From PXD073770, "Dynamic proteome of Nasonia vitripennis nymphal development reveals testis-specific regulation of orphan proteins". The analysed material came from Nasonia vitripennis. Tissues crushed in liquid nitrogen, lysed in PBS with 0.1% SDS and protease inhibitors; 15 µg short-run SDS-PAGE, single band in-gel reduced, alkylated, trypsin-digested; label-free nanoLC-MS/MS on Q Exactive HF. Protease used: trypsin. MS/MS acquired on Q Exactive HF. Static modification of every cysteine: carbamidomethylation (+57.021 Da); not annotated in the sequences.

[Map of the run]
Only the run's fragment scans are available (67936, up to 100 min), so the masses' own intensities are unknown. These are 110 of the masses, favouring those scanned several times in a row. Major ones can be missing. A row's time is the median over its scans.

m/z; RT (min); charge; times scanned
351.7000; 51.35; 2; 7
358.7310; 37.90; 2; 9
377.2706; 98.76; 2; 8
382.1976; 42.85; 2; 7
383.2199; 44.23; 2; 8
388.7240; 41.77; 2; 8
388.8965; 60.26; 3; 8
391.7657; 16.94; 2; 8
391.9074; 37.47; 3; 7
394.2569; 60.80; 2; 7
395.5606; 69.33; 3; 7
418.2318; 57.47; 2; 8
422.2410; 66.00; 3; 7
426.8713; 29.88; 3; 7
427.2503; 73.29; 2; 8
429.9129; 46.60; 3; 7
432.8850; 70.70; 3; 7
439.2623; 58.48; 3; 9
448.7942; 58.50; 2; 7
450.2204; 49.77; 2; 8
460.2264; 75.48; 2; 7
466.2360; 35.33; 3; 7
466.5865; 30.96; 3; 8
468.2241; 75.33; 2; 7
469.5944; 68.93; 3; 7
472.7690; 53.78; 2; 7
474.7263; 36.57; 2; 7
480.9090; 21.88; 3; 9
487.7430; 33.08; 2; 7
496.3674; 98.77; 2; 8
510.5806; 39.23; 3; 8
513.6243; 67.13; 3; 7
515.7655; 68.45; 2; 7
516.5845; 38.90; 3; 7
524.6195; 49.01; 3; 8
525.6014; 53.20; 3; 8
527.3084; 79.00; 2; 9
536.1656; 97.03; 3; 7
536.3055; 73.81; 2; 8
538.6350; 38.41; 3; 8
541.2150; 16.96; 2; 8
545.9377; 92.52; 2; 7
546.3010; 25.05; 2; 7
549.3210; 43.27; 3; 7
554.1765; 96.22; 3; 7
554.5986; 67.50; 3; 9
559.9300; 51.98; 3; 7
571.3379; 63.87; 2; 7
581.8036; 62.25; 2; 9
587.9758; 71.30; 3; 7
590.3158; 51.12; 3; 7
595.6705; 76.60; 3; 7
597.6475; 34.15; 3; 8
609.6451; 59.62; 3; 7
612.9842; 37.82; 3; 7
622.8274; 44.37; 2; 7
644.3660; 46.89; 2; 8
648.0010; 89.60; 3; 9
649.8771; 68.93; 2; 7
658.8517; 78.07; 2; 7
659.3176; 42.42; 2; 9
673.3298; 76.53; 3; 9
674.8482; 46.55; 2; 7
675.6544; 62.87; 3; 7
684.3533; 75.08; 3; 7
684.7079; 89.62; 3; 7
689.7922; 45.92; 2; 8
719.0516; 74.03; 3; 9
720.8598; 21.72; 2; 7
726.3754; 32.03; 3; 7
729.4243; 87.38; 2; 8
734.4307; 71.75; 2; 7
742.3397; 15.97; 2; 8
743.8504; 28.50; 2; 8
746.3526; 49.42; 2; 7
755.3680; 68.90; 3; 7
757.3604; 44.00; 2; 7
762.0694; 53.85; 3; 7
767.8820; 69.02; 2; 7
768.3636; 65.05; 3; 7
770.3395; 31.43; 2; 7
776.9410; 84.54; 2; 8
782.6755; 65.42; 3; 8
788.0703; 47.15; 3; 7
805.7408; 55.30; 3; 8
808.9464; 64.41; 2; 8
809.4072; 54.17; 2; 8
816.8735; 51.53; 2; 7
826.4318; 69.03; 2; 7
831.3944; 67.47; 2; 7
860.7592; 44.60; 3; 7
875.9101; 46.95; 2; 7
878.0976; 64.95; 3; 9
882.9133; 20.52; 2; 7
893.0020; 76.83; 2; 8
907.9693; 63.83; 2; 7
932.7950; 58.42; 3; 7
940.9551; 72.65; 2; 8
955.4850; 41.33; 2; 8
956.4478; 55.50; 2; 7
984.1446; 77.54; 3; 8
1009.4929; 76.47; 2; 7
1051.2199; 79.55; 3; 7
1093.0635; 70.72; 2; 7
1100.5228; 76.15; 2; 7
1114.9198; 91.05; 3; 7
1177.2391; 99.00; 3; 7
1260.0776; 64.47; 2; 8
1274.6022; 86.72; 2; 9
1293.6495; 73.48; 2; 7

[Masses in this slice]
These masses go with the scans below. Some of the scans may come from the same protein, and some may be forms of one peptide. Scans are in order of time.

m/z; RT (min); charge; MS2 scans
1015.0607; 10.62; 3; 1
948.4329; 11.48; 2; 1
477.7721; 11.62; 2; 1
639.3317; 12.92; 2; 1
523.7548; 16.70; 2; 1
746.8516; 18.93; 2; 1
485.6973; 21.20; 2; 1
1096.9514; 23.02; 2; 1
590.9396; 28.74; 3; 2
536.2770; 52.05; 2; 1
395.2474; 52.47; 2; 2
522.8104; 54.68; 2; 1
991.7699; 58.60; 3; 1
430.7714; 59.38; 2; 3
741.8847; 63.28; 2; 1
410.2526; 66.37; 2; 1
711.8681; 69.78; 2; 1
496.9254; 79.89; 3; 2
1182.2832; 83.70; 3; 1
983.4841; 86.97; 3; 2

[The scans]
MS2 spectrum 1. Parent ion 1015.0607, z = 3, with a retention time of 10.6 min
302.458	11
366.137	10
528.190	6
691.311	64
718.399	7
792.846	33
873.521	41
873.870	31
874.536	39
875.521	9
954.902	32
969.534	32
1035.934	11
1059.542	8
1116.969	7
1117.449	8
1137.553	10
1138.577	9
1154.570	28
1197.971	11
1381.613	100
Ion assignments: nothing assigned
Peptide: unidentified

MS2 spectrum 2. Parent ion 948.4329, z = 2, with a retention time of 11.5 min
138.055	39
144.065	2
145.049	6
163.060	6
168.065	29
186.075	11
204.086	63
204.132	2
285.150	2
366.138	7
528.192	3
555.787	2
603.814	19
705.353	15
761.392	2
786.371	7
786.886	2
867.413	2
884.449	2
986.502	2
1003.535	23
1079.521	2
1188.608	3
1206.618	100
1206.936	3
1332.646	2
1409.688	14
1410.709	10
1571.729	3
Ion assignments: nothing assigned
Peptide: none found

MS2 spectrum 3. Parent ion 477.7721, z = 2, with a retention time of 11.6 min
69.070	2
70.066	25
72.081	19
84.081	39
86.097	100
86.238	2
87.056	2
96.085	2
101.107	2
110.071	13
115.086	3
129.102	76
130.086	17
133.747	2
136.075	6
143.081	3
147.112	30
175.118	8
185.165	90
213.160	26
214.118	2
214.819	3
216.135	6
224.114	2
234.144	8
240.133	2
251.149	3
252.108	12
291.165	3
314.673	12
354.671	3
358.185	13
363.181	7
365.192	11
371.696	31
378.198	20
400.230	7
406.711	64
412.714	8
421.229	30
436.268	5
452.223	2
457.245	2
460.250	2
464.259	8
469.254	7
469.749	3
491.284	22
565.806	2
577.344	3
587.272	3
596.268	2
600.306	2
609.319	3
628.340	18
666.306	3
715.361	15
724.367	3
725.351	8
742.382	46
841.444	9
Ion assignments:
mz,ion
147.112,y1
234.144,y2
291.165,y3
378.198,y4
491.284,y5
628.340,y6
314.673,y6^2
742.382,y7
371.696,y7^2
841.444,y8
421.229,y8^2
213.160,b2
464.259,b4
577.344,b5
129.102,y1-18
130.086,y1-17
216.135,y2-18
724.367,y7-18
725.351,y7-17
363.181,y7-17^2
412.714,y8-17^2
185.165,a2
436.268,a4
469.254,prec-17^2
214.118,int VN
224.114,int NH-28
251.149,int HL
252.108,int NH
365.192,int NHL
452.223,int NHLS
72.081,Imm-V
84.081,Imm-K-17
86.097,Imm-L/I
87.056,Imm-N
101.107,Imm-K
110.071,Imm-H
Peptide: IVNHLSGSK
Chance of being right: 99%
Alternatives: none
Source protein: Cytochrome P450 (A0A7M6UWD3)

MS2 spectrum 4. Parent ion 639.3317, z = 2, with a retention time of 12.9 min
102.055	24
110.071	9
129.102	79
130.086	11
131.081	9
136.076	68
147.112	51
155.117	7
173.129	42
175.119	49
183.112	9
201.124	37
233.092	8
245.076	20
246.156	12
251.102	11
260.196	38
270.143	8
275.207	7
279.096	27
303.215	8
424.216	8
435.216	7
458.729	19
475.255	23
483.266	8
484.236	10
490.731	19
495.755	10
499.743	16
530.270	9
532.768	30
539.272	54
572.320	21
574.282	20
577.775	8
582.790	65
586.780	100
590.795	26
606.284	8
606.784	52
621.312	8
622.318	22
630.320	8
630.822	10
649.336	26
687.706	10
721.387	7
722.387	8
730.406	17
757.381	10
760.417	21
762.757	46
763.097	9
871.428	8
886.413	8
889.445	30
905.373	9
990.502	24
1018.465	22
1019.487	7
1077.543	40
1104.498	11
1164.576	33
Ion assignments:
mz,ion
147.112,y1
260.196,y2
760.417,y6
889.445,y7
990.502,y8
495.755,y8^2
1077.543,y9
539.272,y9^2
1164.576,y10
582.790,y10^2
201.124,b2
1018.465,b9
129.102,y1-18
130.086,y1-17
530.270,y9-18^2
574.282,y10-17^2
183.112,b2-18
270.143,b3-18
871.428,b8-18
173.129,a2
630.320,prec-18^2
630.822,prec-17^2
102.055,Imm-E
Peptide: ISSTEENKEIK
Chance of being right: 99%
Alternatives: none
Source protein: C2H2-type domain-containing protein (A0A7M7Q9W6)

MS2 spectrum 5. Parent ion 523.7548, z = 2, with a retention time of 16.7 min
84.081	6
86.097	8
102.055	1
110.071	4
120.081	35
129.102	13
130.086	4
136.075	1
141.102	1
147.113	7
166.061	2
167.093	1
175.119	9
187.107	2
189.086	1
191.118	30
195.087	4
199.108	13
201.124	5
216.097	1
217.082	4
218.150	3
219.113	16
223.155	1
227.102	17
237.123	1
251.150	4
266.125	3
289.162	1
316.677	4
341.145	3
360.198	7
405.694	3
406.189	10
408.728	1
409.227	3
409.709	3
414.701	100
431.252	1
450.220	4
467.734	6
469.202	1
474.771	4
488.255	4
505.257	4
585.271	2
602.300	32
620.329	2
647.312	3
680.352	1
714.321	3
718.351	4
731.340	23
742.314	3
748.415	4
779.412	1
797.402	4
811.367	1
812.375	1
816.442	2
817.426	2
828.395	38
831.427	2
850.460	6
Ion assignments:
mz,ion
175.119,y1
289.162,y2
360.198,y3
488.255,y4
602.300,y5
731.340,y6
828.395,y7
414.701,y7^2
450.220,y8^2
219.113,b2
585.271,y5-17
714.321,y6-17
811.367,y7-17
405.694,y7-18^2
406.189,y7-17^2
191.118,a2
199.108,int PE-28
227.102,int PE
341.145,int PEN
469.202,int PENQ
102.055,Imm-E
120.081,Imm-F
Peptide: FAPENQANR
Chance of being right: 99%
Alternatives: none
Source protein: Cytochrome P450 (A0A7M6UWD3)

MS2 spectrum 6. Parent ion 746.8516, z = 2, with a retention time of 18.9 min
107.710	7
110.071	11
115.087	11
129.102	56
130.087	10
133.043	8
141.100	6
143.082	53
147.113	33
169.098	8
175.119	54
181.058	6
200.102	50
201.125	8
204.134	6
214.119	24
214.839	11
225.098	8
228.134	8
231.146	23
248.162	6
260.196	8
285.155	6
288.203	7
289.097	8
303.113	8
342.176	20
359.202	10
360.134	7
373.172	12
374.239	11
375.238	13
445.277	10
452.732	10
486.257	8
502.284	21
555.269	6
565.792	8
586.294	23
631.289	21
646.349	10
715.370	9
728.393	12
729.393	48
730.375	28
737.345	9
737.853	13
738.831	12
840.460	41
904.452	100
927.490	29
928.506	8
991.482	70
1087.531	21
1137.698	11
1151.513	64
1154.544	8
Ion assignments: nothing assigned
Peptide: no peptide assigned

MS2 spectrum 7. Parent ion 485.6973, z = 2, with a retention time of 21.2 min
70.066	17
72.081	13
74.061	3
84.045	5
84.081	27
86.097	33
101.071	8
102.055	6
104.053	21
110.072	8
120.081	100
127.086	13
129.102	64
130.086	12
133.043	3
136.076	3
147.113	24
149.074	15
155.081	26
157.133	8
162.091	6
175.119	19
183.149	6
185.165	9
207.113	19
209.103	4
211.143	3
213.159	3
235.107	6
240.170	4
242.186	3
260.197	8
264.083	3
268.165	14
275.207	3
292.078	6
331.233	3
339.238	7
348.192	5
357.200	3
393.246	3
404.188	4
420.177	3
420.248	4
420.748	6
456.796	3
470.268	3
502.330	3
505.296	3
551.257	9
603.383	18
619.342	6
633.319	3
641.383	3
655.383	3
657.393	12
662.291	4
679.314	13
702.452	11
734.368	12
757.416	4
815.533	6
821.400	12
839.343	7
Ion assignments:
mz,ion
175.119,y1
404.188,y3
551.257,y4
679.314,y5
839.343,y6
420.177,y6^2
292.078,b2
662.291,y5-17
264.083,a2
84.045,Imm-Q-17
101.071,Imm-Q
104.053,Imm-M
120.081,Imm-F
133.043,Imm-C(cam)
Peptide: MCQFNDR
Chance of being right: 99%
Alternatives: none
Source protein: Cytochrome P450 (A0A7M6UWD3)
Looks chimeric with: FSDNSSAIK (2+), giving y1 147.113, b2 235.107, y2 260.197, y3 331.233, y5 505.296, y6 619.342, y7 734.368, y8 821.400

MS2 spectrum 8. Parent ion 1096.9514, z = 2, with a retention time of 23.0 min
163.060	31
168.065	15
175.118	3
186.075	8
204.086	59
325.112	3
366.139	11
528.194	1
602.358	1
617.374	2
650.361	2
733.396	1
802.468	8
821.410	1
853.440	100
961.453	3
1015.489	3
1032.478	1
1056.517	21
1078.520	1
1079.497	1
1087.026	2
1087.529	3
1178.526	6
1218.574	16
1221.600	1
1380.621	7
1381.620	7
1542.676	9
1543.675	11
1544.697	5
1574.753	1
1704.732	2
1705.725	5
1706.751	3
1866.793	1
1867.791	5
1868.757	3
Ion assignments: nothing assigned
Peptide: no peptide assigned

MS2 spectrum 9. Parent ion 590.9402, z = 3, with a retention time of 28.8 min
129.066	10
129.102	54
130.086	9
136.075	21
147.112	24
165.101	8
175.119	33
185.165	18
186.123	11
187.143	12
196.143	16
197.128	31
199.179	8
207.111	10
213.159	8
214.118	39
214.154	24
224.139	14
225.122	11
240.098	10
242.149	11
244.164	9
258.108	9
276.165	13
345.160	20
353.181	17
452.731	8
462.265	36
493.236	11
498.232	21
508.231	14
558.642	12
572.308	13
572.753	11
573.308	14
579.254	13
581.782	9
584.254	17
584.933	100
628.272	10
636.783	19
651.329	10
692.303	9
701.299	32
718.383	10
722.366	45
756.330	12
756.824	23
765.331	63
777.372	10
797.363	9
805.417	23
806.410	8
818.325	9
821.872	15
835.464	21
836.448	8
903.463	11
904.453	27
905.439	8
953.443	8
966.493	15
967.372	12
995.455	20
Ion assignments: nothing assigned
Peptide: no confident match

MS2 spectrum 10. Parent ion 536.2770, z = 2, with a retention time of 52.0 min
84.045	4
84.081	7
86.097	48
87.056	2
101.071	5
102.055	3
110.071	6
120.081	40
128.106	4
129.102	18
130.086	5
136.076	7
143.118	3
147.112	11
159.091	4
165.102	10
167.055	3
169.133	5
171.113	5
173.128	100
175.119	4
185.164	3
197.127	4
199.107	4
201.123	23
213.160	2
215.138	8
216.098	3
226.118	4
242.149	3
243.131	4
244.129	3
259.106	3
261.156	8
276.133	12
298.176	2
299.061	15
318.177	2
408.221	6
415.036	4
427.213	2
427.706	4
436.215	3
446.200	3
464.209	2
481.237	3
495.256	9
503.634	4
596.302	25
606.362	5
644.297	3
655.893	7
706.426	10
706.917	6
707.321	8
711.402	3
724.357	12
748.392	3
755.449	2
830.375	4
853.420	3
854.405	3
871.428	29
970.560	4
Ion assignments:
mz,ion
147.112,y1
261.156,y2
408.221,y3
495.256,y4
596.302,y5
724.357,y6
871.428,y7
436.215,y7^2
201.123,b2
129.102,y1-18
130.086,y1-17
244.129,y2-17
853.420,y7-18
854.405,y7-17
427.213,y7-18^2
427.706,y7-17^2
173.128,a2
276.133,int FQ
464.209,int FQTS
84.045,Imm-Q-17
84.081,Imm-K-17
86.097,Imm-L/I
87.056,Imm-N
101.071,Imm-Q
120.081,Imm-F
Peptide: SIFQTSFNK
Chance of being right: 99%
Alternatives: none
Source protein: Cytochrome P450 (A0A7M6UWD3)

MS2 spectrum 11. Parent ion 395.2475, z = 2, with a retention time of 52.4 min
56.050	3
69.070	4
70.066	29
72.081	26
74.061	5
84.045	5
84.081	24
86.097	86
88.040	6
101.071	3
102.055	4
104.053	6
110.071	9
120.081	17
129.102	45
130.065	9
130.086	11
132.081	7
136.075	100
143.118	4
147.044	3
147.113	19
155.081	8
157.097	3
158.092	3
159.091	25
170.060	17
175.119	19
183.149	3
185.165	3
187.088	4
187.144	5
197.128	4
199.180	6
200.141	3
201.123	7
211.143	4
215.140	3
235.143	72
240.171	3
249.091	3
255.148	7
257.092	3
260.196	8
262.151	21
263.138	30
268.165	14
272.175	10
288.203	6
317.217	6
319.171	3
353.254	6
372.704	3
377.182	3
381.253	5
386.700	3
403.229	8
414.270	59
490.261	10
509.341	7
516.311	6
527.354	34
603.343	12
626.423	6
Ion assignments:
mz,ion
147.113,y1
260.196,y2
317.217,y3
414.270,y4
527.354,y5
626.423,y6
263.138,b2
129.102,y1-18
130.086,y1-17
235.143,a2
155.081,int PG
183.149,int IP-28
211.143,int IP
268.165,int IPG
70.066,Imm-P
72.081,Imm-V
84.081,Imm-K-17
86.097,Imm-L/I
136.075,Imm-Y
Peptide: YVIPGIK
Chance of being right: 99%
Alternatives: none
Source protein: L-2-hydroxyglutarate dehydrogenase, mitochondrial (100115746, A0A7M7QWV4)

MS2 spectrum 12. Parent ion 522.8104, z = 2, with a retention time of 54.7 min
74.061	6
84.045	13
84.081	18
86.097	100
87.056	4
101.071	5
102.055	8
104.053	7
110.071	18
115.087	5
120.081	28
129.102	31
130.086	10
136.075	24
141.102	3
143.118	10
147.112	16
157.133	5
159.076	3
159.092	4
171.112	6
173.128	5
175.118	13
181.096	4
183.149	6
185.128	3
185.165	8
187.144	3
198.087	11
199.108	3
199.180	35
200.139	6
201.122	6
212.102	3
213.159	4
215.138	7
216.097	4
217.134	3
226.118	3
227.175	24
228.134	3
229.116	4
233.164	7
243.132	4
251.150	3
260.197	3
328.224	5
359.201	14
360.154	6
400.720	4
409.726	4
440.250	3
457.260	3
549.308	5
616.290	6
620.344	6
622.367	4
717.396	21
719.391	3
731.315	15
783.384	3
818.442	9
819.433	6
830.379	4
Ion assignments:
mz,ion
147.112,y1
549.308,y5
620.344,y6
717.396,y7
359.201,y7^2
818.442,y8
409.726,y8^2
227.175,b2
328.224,b3
129.102,y1-18
130.086,y1-17
400.720,y8-18^2
457.260,y9-18^2
199.180,a2
159.076,int GT
171.112,int TP-28
181.096,int TP-18
187.144,int LT-28
199.108,int TP
215.138,int LT
226.118,int PAG
440.250,int PAGTL
74.061,Imm-T
84.081,Imm-K-17
86.097,Imm-L/I
104.053,Imm-M
Peptide: LLTPAGTLMK
Chance of being right: 99%
Alternatives: none
Source protein: Cytochrome P450 (A0A7M6UWD3)

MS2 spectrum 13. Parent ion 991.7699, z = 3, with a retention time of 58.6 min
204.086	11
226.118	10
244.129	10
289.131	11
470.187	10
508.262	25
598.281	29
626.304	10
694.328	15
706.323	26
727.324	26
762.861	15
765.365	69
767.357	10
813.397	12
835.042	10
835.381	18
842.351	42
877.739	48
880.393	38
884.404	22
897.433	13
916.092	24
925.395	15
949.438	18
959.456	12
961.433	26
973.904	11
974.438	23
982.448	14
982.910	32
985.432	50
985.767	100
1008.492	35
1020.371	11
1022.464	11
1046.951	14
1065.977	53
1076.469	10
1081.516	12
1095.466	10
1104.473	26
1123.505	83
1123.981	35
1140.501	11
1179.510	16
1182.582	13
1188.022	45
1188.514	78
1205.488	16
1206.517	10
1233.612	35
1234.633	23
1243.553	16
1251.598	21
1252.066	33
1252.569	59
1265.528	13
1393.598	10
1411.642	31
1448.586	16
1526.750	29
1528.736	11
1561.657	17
Ion assignments: nothing assigned
Peptide: none found

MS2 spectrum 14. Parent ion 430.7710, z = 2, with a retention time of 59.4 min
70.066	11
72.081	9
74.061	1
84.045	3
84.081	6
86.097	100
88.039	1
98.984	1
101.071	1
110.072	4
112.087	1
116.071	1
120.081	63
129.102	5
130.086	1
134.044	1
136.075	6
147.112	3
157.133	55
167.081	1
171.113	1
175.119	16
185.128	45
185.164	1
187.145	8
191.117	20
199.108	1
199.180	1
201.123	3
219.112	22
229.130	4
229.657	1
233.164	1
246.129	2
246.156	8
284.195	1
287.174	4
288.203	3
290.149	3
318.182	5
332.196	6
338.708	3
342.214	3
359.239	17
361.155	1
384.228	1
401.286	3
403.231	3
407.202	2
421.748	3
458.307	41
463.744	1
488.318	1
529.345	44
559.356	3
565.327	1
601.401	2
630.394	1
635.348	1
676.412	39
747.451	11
Ion assignments:
mz,ion
175.119,y1
246.156,y2
359.239,y3
458.307,y4
229.657,y4^2
529.345,y5
676.412,y6
338.708,y6^2
747.451,y7
185.128,b2
332.196,b3
403.231,b4
229.130,y2-17
342.214,y3-17
157.133,a2
171.113,int AV
191.117,int AF-28
219.112,int AF
284.195,int AVI
290.149,int AFA
318.182,int FAV
72.081,Imm-V
86.097,Imm-L/I
112.087,Imm-R-17
120.081,Imm-F
Peptide: LAFAVIAR
Chance of being right: 99%
Alternatives: none
Source protein: Cytochrome P450 (A0A7M6UWD3)

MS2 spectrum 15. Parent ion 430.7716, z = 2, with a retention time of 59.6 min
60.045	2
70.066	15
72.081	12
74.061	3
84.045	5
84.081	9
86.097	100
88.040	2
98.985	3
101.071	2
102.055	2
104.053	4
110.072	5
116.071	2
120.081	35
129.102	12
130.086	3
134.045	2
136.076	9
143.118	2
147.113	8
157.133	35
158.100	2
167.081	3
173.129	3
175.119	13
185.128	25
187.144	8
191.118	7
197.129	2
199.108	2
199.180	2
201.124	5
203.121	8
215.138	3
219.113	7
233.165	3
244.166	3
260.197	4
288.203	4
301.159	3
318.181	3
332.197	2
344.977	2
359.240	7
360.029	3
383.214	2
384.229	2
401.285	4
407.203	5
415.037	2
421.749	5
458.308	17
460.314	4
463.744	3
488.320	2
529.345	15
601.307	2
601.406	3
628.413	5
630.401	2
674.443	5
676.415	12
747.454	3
The same precursor as scan 14 and at about the same time. The peaks in common include scan 14's b2, b3, y1, y3, y4, y5, y6 and y7.
Ion assignments:
mz,ion
175.119,y1
359.240,y3
458.308,y4
529.345,y5
676.415,y6
747.454,y7
185.128,b2
332.197,b3
157.133,a2
191.118,int AF-28
219.113,int AF
318.181,int FAV
72.081,Imm-V
86.097,Imm-L/I
120.081,Imm-F
Peptide: LAFAVIAR
Chance of being right: 99%
Alternatives: none
Source protein: Cytochrome P450 (A0A7M6UWD3)

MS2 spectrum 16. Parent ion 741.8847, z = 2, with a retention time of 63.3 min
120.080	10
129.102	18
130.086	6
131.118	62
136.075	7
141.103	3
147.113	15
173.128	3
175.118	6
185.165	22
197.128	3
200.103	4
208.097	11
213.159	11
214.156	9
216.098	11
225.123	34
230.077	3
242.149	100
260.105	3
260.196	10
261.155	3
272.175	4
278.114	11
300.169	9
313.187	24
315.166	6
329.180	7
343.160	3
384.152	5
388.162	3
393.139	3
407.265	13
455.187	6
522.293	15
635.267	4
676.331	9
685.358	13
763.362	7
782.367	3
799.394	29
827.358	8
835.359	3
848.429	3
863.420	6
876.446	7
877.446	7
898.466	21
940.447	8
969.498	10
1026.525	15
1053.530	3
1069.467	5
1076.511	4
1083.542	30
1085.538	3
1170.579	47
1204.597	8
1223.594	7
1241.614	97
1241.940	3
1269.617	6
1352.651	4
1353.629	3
Ion assignments:
mz,ion
147.113,y1
260.196,y2
407.265,y3
522.293,y4
685.358,y5
799.394,y6
898.466,y7
969.498,y8
1026.525,y9
1083.542,y10
1170.579,y11
1241.614,y12
242.149,b2
313.187,b3
1076.511,b11
129.102,y1-18
130.086,y1-17
782.367,y6-17
1352.651,y13-17
676.331,y13-18^2
225.123,b2-17
214.156,a2
200.103,int QA
216.098,int ASG
278.114,int NY
393.139,int NYD
120.080,Imm-F
136.075,Imm-Y
Peptide: LQASGGAVNYDFLK
Chance of being right: 99%
Alternatives: none
Source protein: Cytochrome P450 (A0A7M6UWD3)

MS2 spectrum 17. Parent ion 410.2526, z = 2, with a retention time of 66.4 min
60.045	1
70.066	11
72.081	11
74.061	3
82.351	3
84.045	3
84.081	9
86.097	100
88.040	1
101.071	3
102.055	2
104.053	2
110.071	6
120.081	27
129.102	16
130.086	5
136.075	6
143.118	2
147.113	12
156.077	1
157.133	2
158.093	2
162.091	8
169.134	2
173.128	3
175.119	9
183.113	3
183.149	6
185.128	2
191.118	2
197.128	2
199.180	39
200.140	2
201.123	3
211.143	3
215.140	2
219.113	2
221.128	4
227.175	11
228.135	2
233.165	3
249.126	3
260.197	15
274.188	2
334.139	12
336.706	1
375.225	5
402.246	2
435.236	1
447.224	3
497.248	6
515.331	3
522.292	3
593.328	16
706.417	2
Ion assignments:
mz,ion
147.113,y1
260.197,y2
375.225,y3
522.292,y4
593.328,y5
706.417,y6
227.175,b2
129.102,y1-18
130.086,y1-17
199.180,a2
157.133,int LA-28
185.128,int LA
191.118,int AF-28
219.113,int AF
334.139,int AFD
447.224,int LAFD
84.081,Imm-K-17
86.097,Imm-L/I
88.040,Imm-D
120.081,Imm-F
Peptide: LLAFDLK
Chance of being right: 99%
Alternatives: none
Source protein: Bee-milk protein (A0A7M7G6B4)

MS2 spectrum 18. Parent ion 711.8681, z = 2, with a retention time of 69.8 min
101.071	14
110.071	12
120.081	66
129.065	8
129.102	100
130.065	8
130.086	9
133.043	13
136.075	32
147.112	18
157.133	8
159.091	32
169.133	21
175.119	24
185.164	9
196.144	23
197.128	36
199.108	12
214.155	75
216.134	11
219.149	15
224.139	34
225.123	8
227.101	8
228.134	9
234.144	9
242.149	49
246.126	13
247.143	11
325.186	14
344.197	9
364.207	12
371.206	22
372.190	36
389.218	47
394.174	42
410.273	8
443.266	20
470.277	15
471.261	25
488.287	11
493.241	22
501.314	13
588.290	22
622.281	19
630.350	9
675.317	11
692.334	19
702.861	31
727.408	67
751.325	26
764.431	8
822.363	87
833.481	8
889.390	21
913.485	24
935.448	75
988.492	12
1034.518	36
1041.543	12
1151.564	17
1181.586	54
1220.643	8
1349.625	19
Ion assignments:
mz,ion
147.112,y1
234.144,y2
394.174,y3
493.241,y4
622.281,y5
751.325,y6
822.363,y7
935.448,y8
1034.518,y9
1181.586,y10
242.149,b2
389.218,b3
488.287,b4
129.102,y1-18
130.086,y1-17
216.134,y2-18
224.139,b2-18
225.123,b2-17
371.206,b3-18
372.190,b3-17
470.277,b4-18
471.261,b4-17
101.071,a1
214.155,a2
702.861,prec-18^2
219.149,int FV-28
247.143,int FV
120.081,Imm-F
133.043,Imm-C(cam)
Peptide: QLFVIAEEVCSK
Chance of being right: 99%
Alternatives: none
Source protein: Cytochrome P450 (A0A7M6UWD3)

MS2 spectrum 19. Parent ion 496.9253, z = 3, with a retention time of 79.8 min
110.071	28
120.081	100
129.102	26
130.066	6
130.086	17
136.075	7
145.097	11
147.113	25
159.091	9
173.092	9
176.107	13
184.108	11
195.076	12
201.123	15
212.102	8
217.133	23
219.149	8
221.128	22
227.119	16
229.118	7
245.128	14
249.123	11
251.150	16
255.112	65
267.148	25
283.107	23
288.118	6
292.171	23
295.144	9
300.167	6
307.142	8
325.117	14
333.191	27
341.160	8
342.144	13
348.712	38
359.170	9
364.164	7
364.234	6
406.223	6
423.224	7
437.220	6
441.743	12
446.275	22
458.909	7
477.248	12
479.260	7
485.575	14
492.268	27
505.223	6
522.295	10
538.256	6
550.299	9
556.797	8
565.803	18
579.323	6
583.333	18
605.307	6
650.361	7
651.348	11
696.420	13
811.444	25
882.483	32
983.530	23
Ion assignments:
mz,ion
147.113,y1
333.191,y2
446.275,y3
583.333,y4
292.171,y4^2
696.420,y5
348.712,y5^2
811.444,y6
406.223,y6^2
882.483,y7
441.743,y7^2
983.530,y8
492.268,y8^2
565.803,y9^2
458.909,y11^3
212.102,b2
359.170,b3
129.102,y1-18
130.086,y1-17
556.797,y9-18^2
195.076,b2-17
341.160,b3-18
342.144,b3-17
184.108,a2
145.097,int TA-28
173.092,int TA
201.123,int DL-28
217.133,int PF-28
221.128,int FT-28
229.118,int DL
245.128,int PF
249.123,int FT
251.150,int LH
267.148,int FF-28
288.118,int TAD
295.144,int FF
300.167,int LW
364.234,int LHL
479.260,int DLHL
110.071,Imm-H
120.081,Imm-F
159.091,Imm-W
Peptide: NPFFTADLHLWK
Chance of being right: 99%
Alternatives: none
Source protein: Cytochrome P450 (A0A7M6UWD3)

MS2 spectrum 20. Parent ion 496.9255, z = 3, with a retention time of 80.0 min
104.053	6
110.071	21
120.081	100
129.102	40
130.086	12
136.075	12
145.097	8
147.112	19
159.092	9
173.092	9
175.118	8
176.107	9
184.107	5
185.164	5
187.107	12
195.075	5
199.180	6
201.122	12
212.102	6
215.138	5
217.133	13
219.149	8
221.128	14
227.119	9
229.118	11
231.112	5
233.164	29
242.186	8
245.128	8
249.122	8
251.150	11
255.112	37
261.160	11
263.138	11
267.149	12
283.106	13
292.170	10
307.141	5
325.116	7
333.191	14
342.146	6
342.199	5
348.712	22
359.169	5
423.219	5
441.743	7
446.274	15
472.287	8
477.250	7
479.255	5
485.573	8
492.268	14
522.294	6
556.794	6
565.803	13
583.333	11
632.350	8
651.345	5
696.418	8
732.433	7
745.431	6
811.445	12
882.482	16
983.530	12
Same precursor as scan 19 and at about the same time. Recurring here: scan 19's y5, y5^2, y6, y7, y7^2, y8, y8^2 and y9^2.
Ion assignments:
mz,ion
147.112,y1
333.191,y2
446.274,y3
583.333,y4
292.170,y4^2
696.418,y5
348.712,y5^2
811.445,y6
882.482,y7
441.743,y7^2
983.530,y8
492.268,y8^2
565.803,y9^2
212.102,b2
359.169,b3
129.102,y1-18
130.086,y1-17
556.794,y9-18^2
195.075,b2-17
342.146,b3-17
184.107,a2
145.097,int TA-28
173.092,int TA
201.122,int DL-28
217.133,int PF-28
221.128,int FT-28
229.118,int DL
231.112,int FT-18
245.128,int PF
249.122,int FT
251.150,int LH
110.071,Imm-H
120.081,Imm-F
159.092,Imm-W
Peptide: NPFFTADLHLWK
Chance of being right: 99%
Alternatives: none
Source protein: Cytochrome P450 (A0A7M6UWD3)

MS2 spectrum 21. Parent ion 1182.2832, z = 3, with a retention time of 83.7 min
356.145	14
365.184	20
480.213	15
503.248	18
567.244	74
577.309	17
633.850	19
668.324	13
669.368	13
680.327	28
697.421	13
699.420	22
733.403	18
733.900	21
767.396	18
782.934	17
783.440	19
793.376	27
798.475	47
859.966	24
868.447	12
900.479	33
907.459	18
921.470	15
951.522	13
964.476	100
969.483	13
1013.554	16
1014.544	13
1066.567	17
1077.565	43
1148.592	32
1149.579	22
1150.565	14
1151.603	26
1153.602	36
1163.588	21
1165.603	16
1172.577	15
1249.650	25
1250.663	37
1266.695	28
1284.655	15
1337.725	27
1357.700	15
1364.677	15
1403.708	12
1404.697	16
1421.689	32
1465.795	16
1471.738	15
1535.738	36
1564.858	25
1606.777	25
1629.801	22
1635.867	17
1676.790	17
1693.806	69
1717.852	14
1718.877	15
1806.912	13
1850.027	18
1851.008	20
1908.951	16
Ion assignments: nothing assigned
Peptide: no peptide assigned

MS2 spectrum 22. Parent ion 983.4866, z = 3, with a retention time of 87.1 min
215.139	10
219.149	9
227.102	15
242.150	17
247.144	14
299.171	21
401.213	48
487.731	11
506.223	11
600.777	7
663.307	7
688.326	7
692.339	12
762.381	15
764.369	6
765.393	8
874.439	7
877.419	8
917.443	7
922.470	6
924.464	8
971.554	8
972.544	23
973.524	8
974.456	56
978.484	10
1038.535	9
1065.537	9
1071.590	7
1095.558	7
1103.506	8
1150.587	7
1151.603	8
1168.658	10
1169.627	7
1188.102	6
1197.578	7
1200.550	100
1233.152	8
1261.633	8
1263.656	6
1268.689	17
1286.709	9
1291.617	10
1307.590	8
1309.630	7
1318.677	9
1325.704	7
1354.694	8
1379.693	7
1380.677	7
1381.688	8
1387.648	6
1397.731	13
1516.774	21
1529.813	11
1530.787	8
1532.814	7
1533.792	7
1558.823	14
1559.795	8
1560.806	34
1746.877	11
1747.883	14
Ion assignments:
mz,ion
401.213,y3
663.307,y5
762.381,y6
974.456,y8
487.731,y8^2
1103.506,y9
1200.550,y10
600.777,y10^2
247.144,b2
1397.731,b13
1560.806,b14
1746.877,b15
922.470,b16^2
978.484,b17-17^2
219.149,a2
1532.814,a14
215.139,int LT
227.102,int PE
1747.883,b15+i
Peptide: VFISLTGLHLDSNYWPEPDVFDPER with an M+2 precursor
Chance of being right: 90%
Alternatives: none
Source protein: Cytochrome P450 (A0A7M6UWD3)

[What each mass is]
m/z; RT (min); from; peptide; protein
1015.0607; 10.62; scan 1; unlabelled; -
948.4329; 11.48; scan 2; unlabelled; -
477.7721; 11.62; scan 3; IVNHLSGSK; Cytochrome P450 (A0A7M6UWD3)
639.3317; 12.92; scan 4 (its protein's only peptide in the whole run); ISSTEENKEIK; C2H2-type domain-containing protein (A0A7M7Q9W6) (rests on one peptide)
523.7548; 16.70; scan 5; FAPENQANR; Cytochrome P450 (A0A7M6UWD3)
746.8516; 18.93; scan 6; unlabelled; -
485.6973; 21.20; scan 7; MCQFNDR; Cytochrome P450 (A0A7M6UWD3)
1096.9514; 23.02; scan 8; unlabelled; -
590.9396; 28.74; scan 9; unlabelled; -
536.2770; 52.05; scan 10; SIFQTSFNK; Cytochrome P450 (A0A7M6UWD3)
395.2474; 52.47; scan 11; YVIPGIK; L-2-hydroxyglutarate dehydrogenase, mitochondrial (A0A7M7QWV4)
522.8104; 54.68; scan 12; LLTPAGTLMK; Cytochrome P450 (A0A7M6UWD3)
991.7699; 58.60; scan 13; unlabelled; -
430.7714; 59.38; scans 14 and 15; LAFAVIAR; Cytochrome P450 (A0A7M6UWD3)
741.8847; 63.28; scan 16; LQASGGAVNYDFLK; Cytochrome P450 (A0A7M6UWD3)
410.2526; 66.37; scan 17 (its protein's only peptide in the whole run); LLAFDLK; Bee-milk protein (A0A7M7G6B4) (rests on one peptide)
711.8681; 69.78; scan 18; QLFVIAEEVCSK; Cytochrome P450 (A0A7M6UWD3)
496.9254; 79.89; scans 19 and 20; NPFFTADLHLWK; Cytochrome P450 (A0A7M6UWD3)
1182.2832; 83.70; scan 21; unlabelled; -
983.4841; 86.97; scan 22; VFISLTGLHLDSNYWPEPDVFDPER with an M+2 precursor; Cytochrome P450 (A0A7M6UWD3)

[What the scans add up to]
- Scans 3, 5, 7, 10, 12, 14, 15, 16, 18, 19, 20 and 22: 10 peptides of Cytochrome P450 (A0A7M6UWD3). These scans cover residues 92-100, 119-130, 136-144, 147-165, 209-216, 336-349, 364-373 and 397-430 of its 502 residues.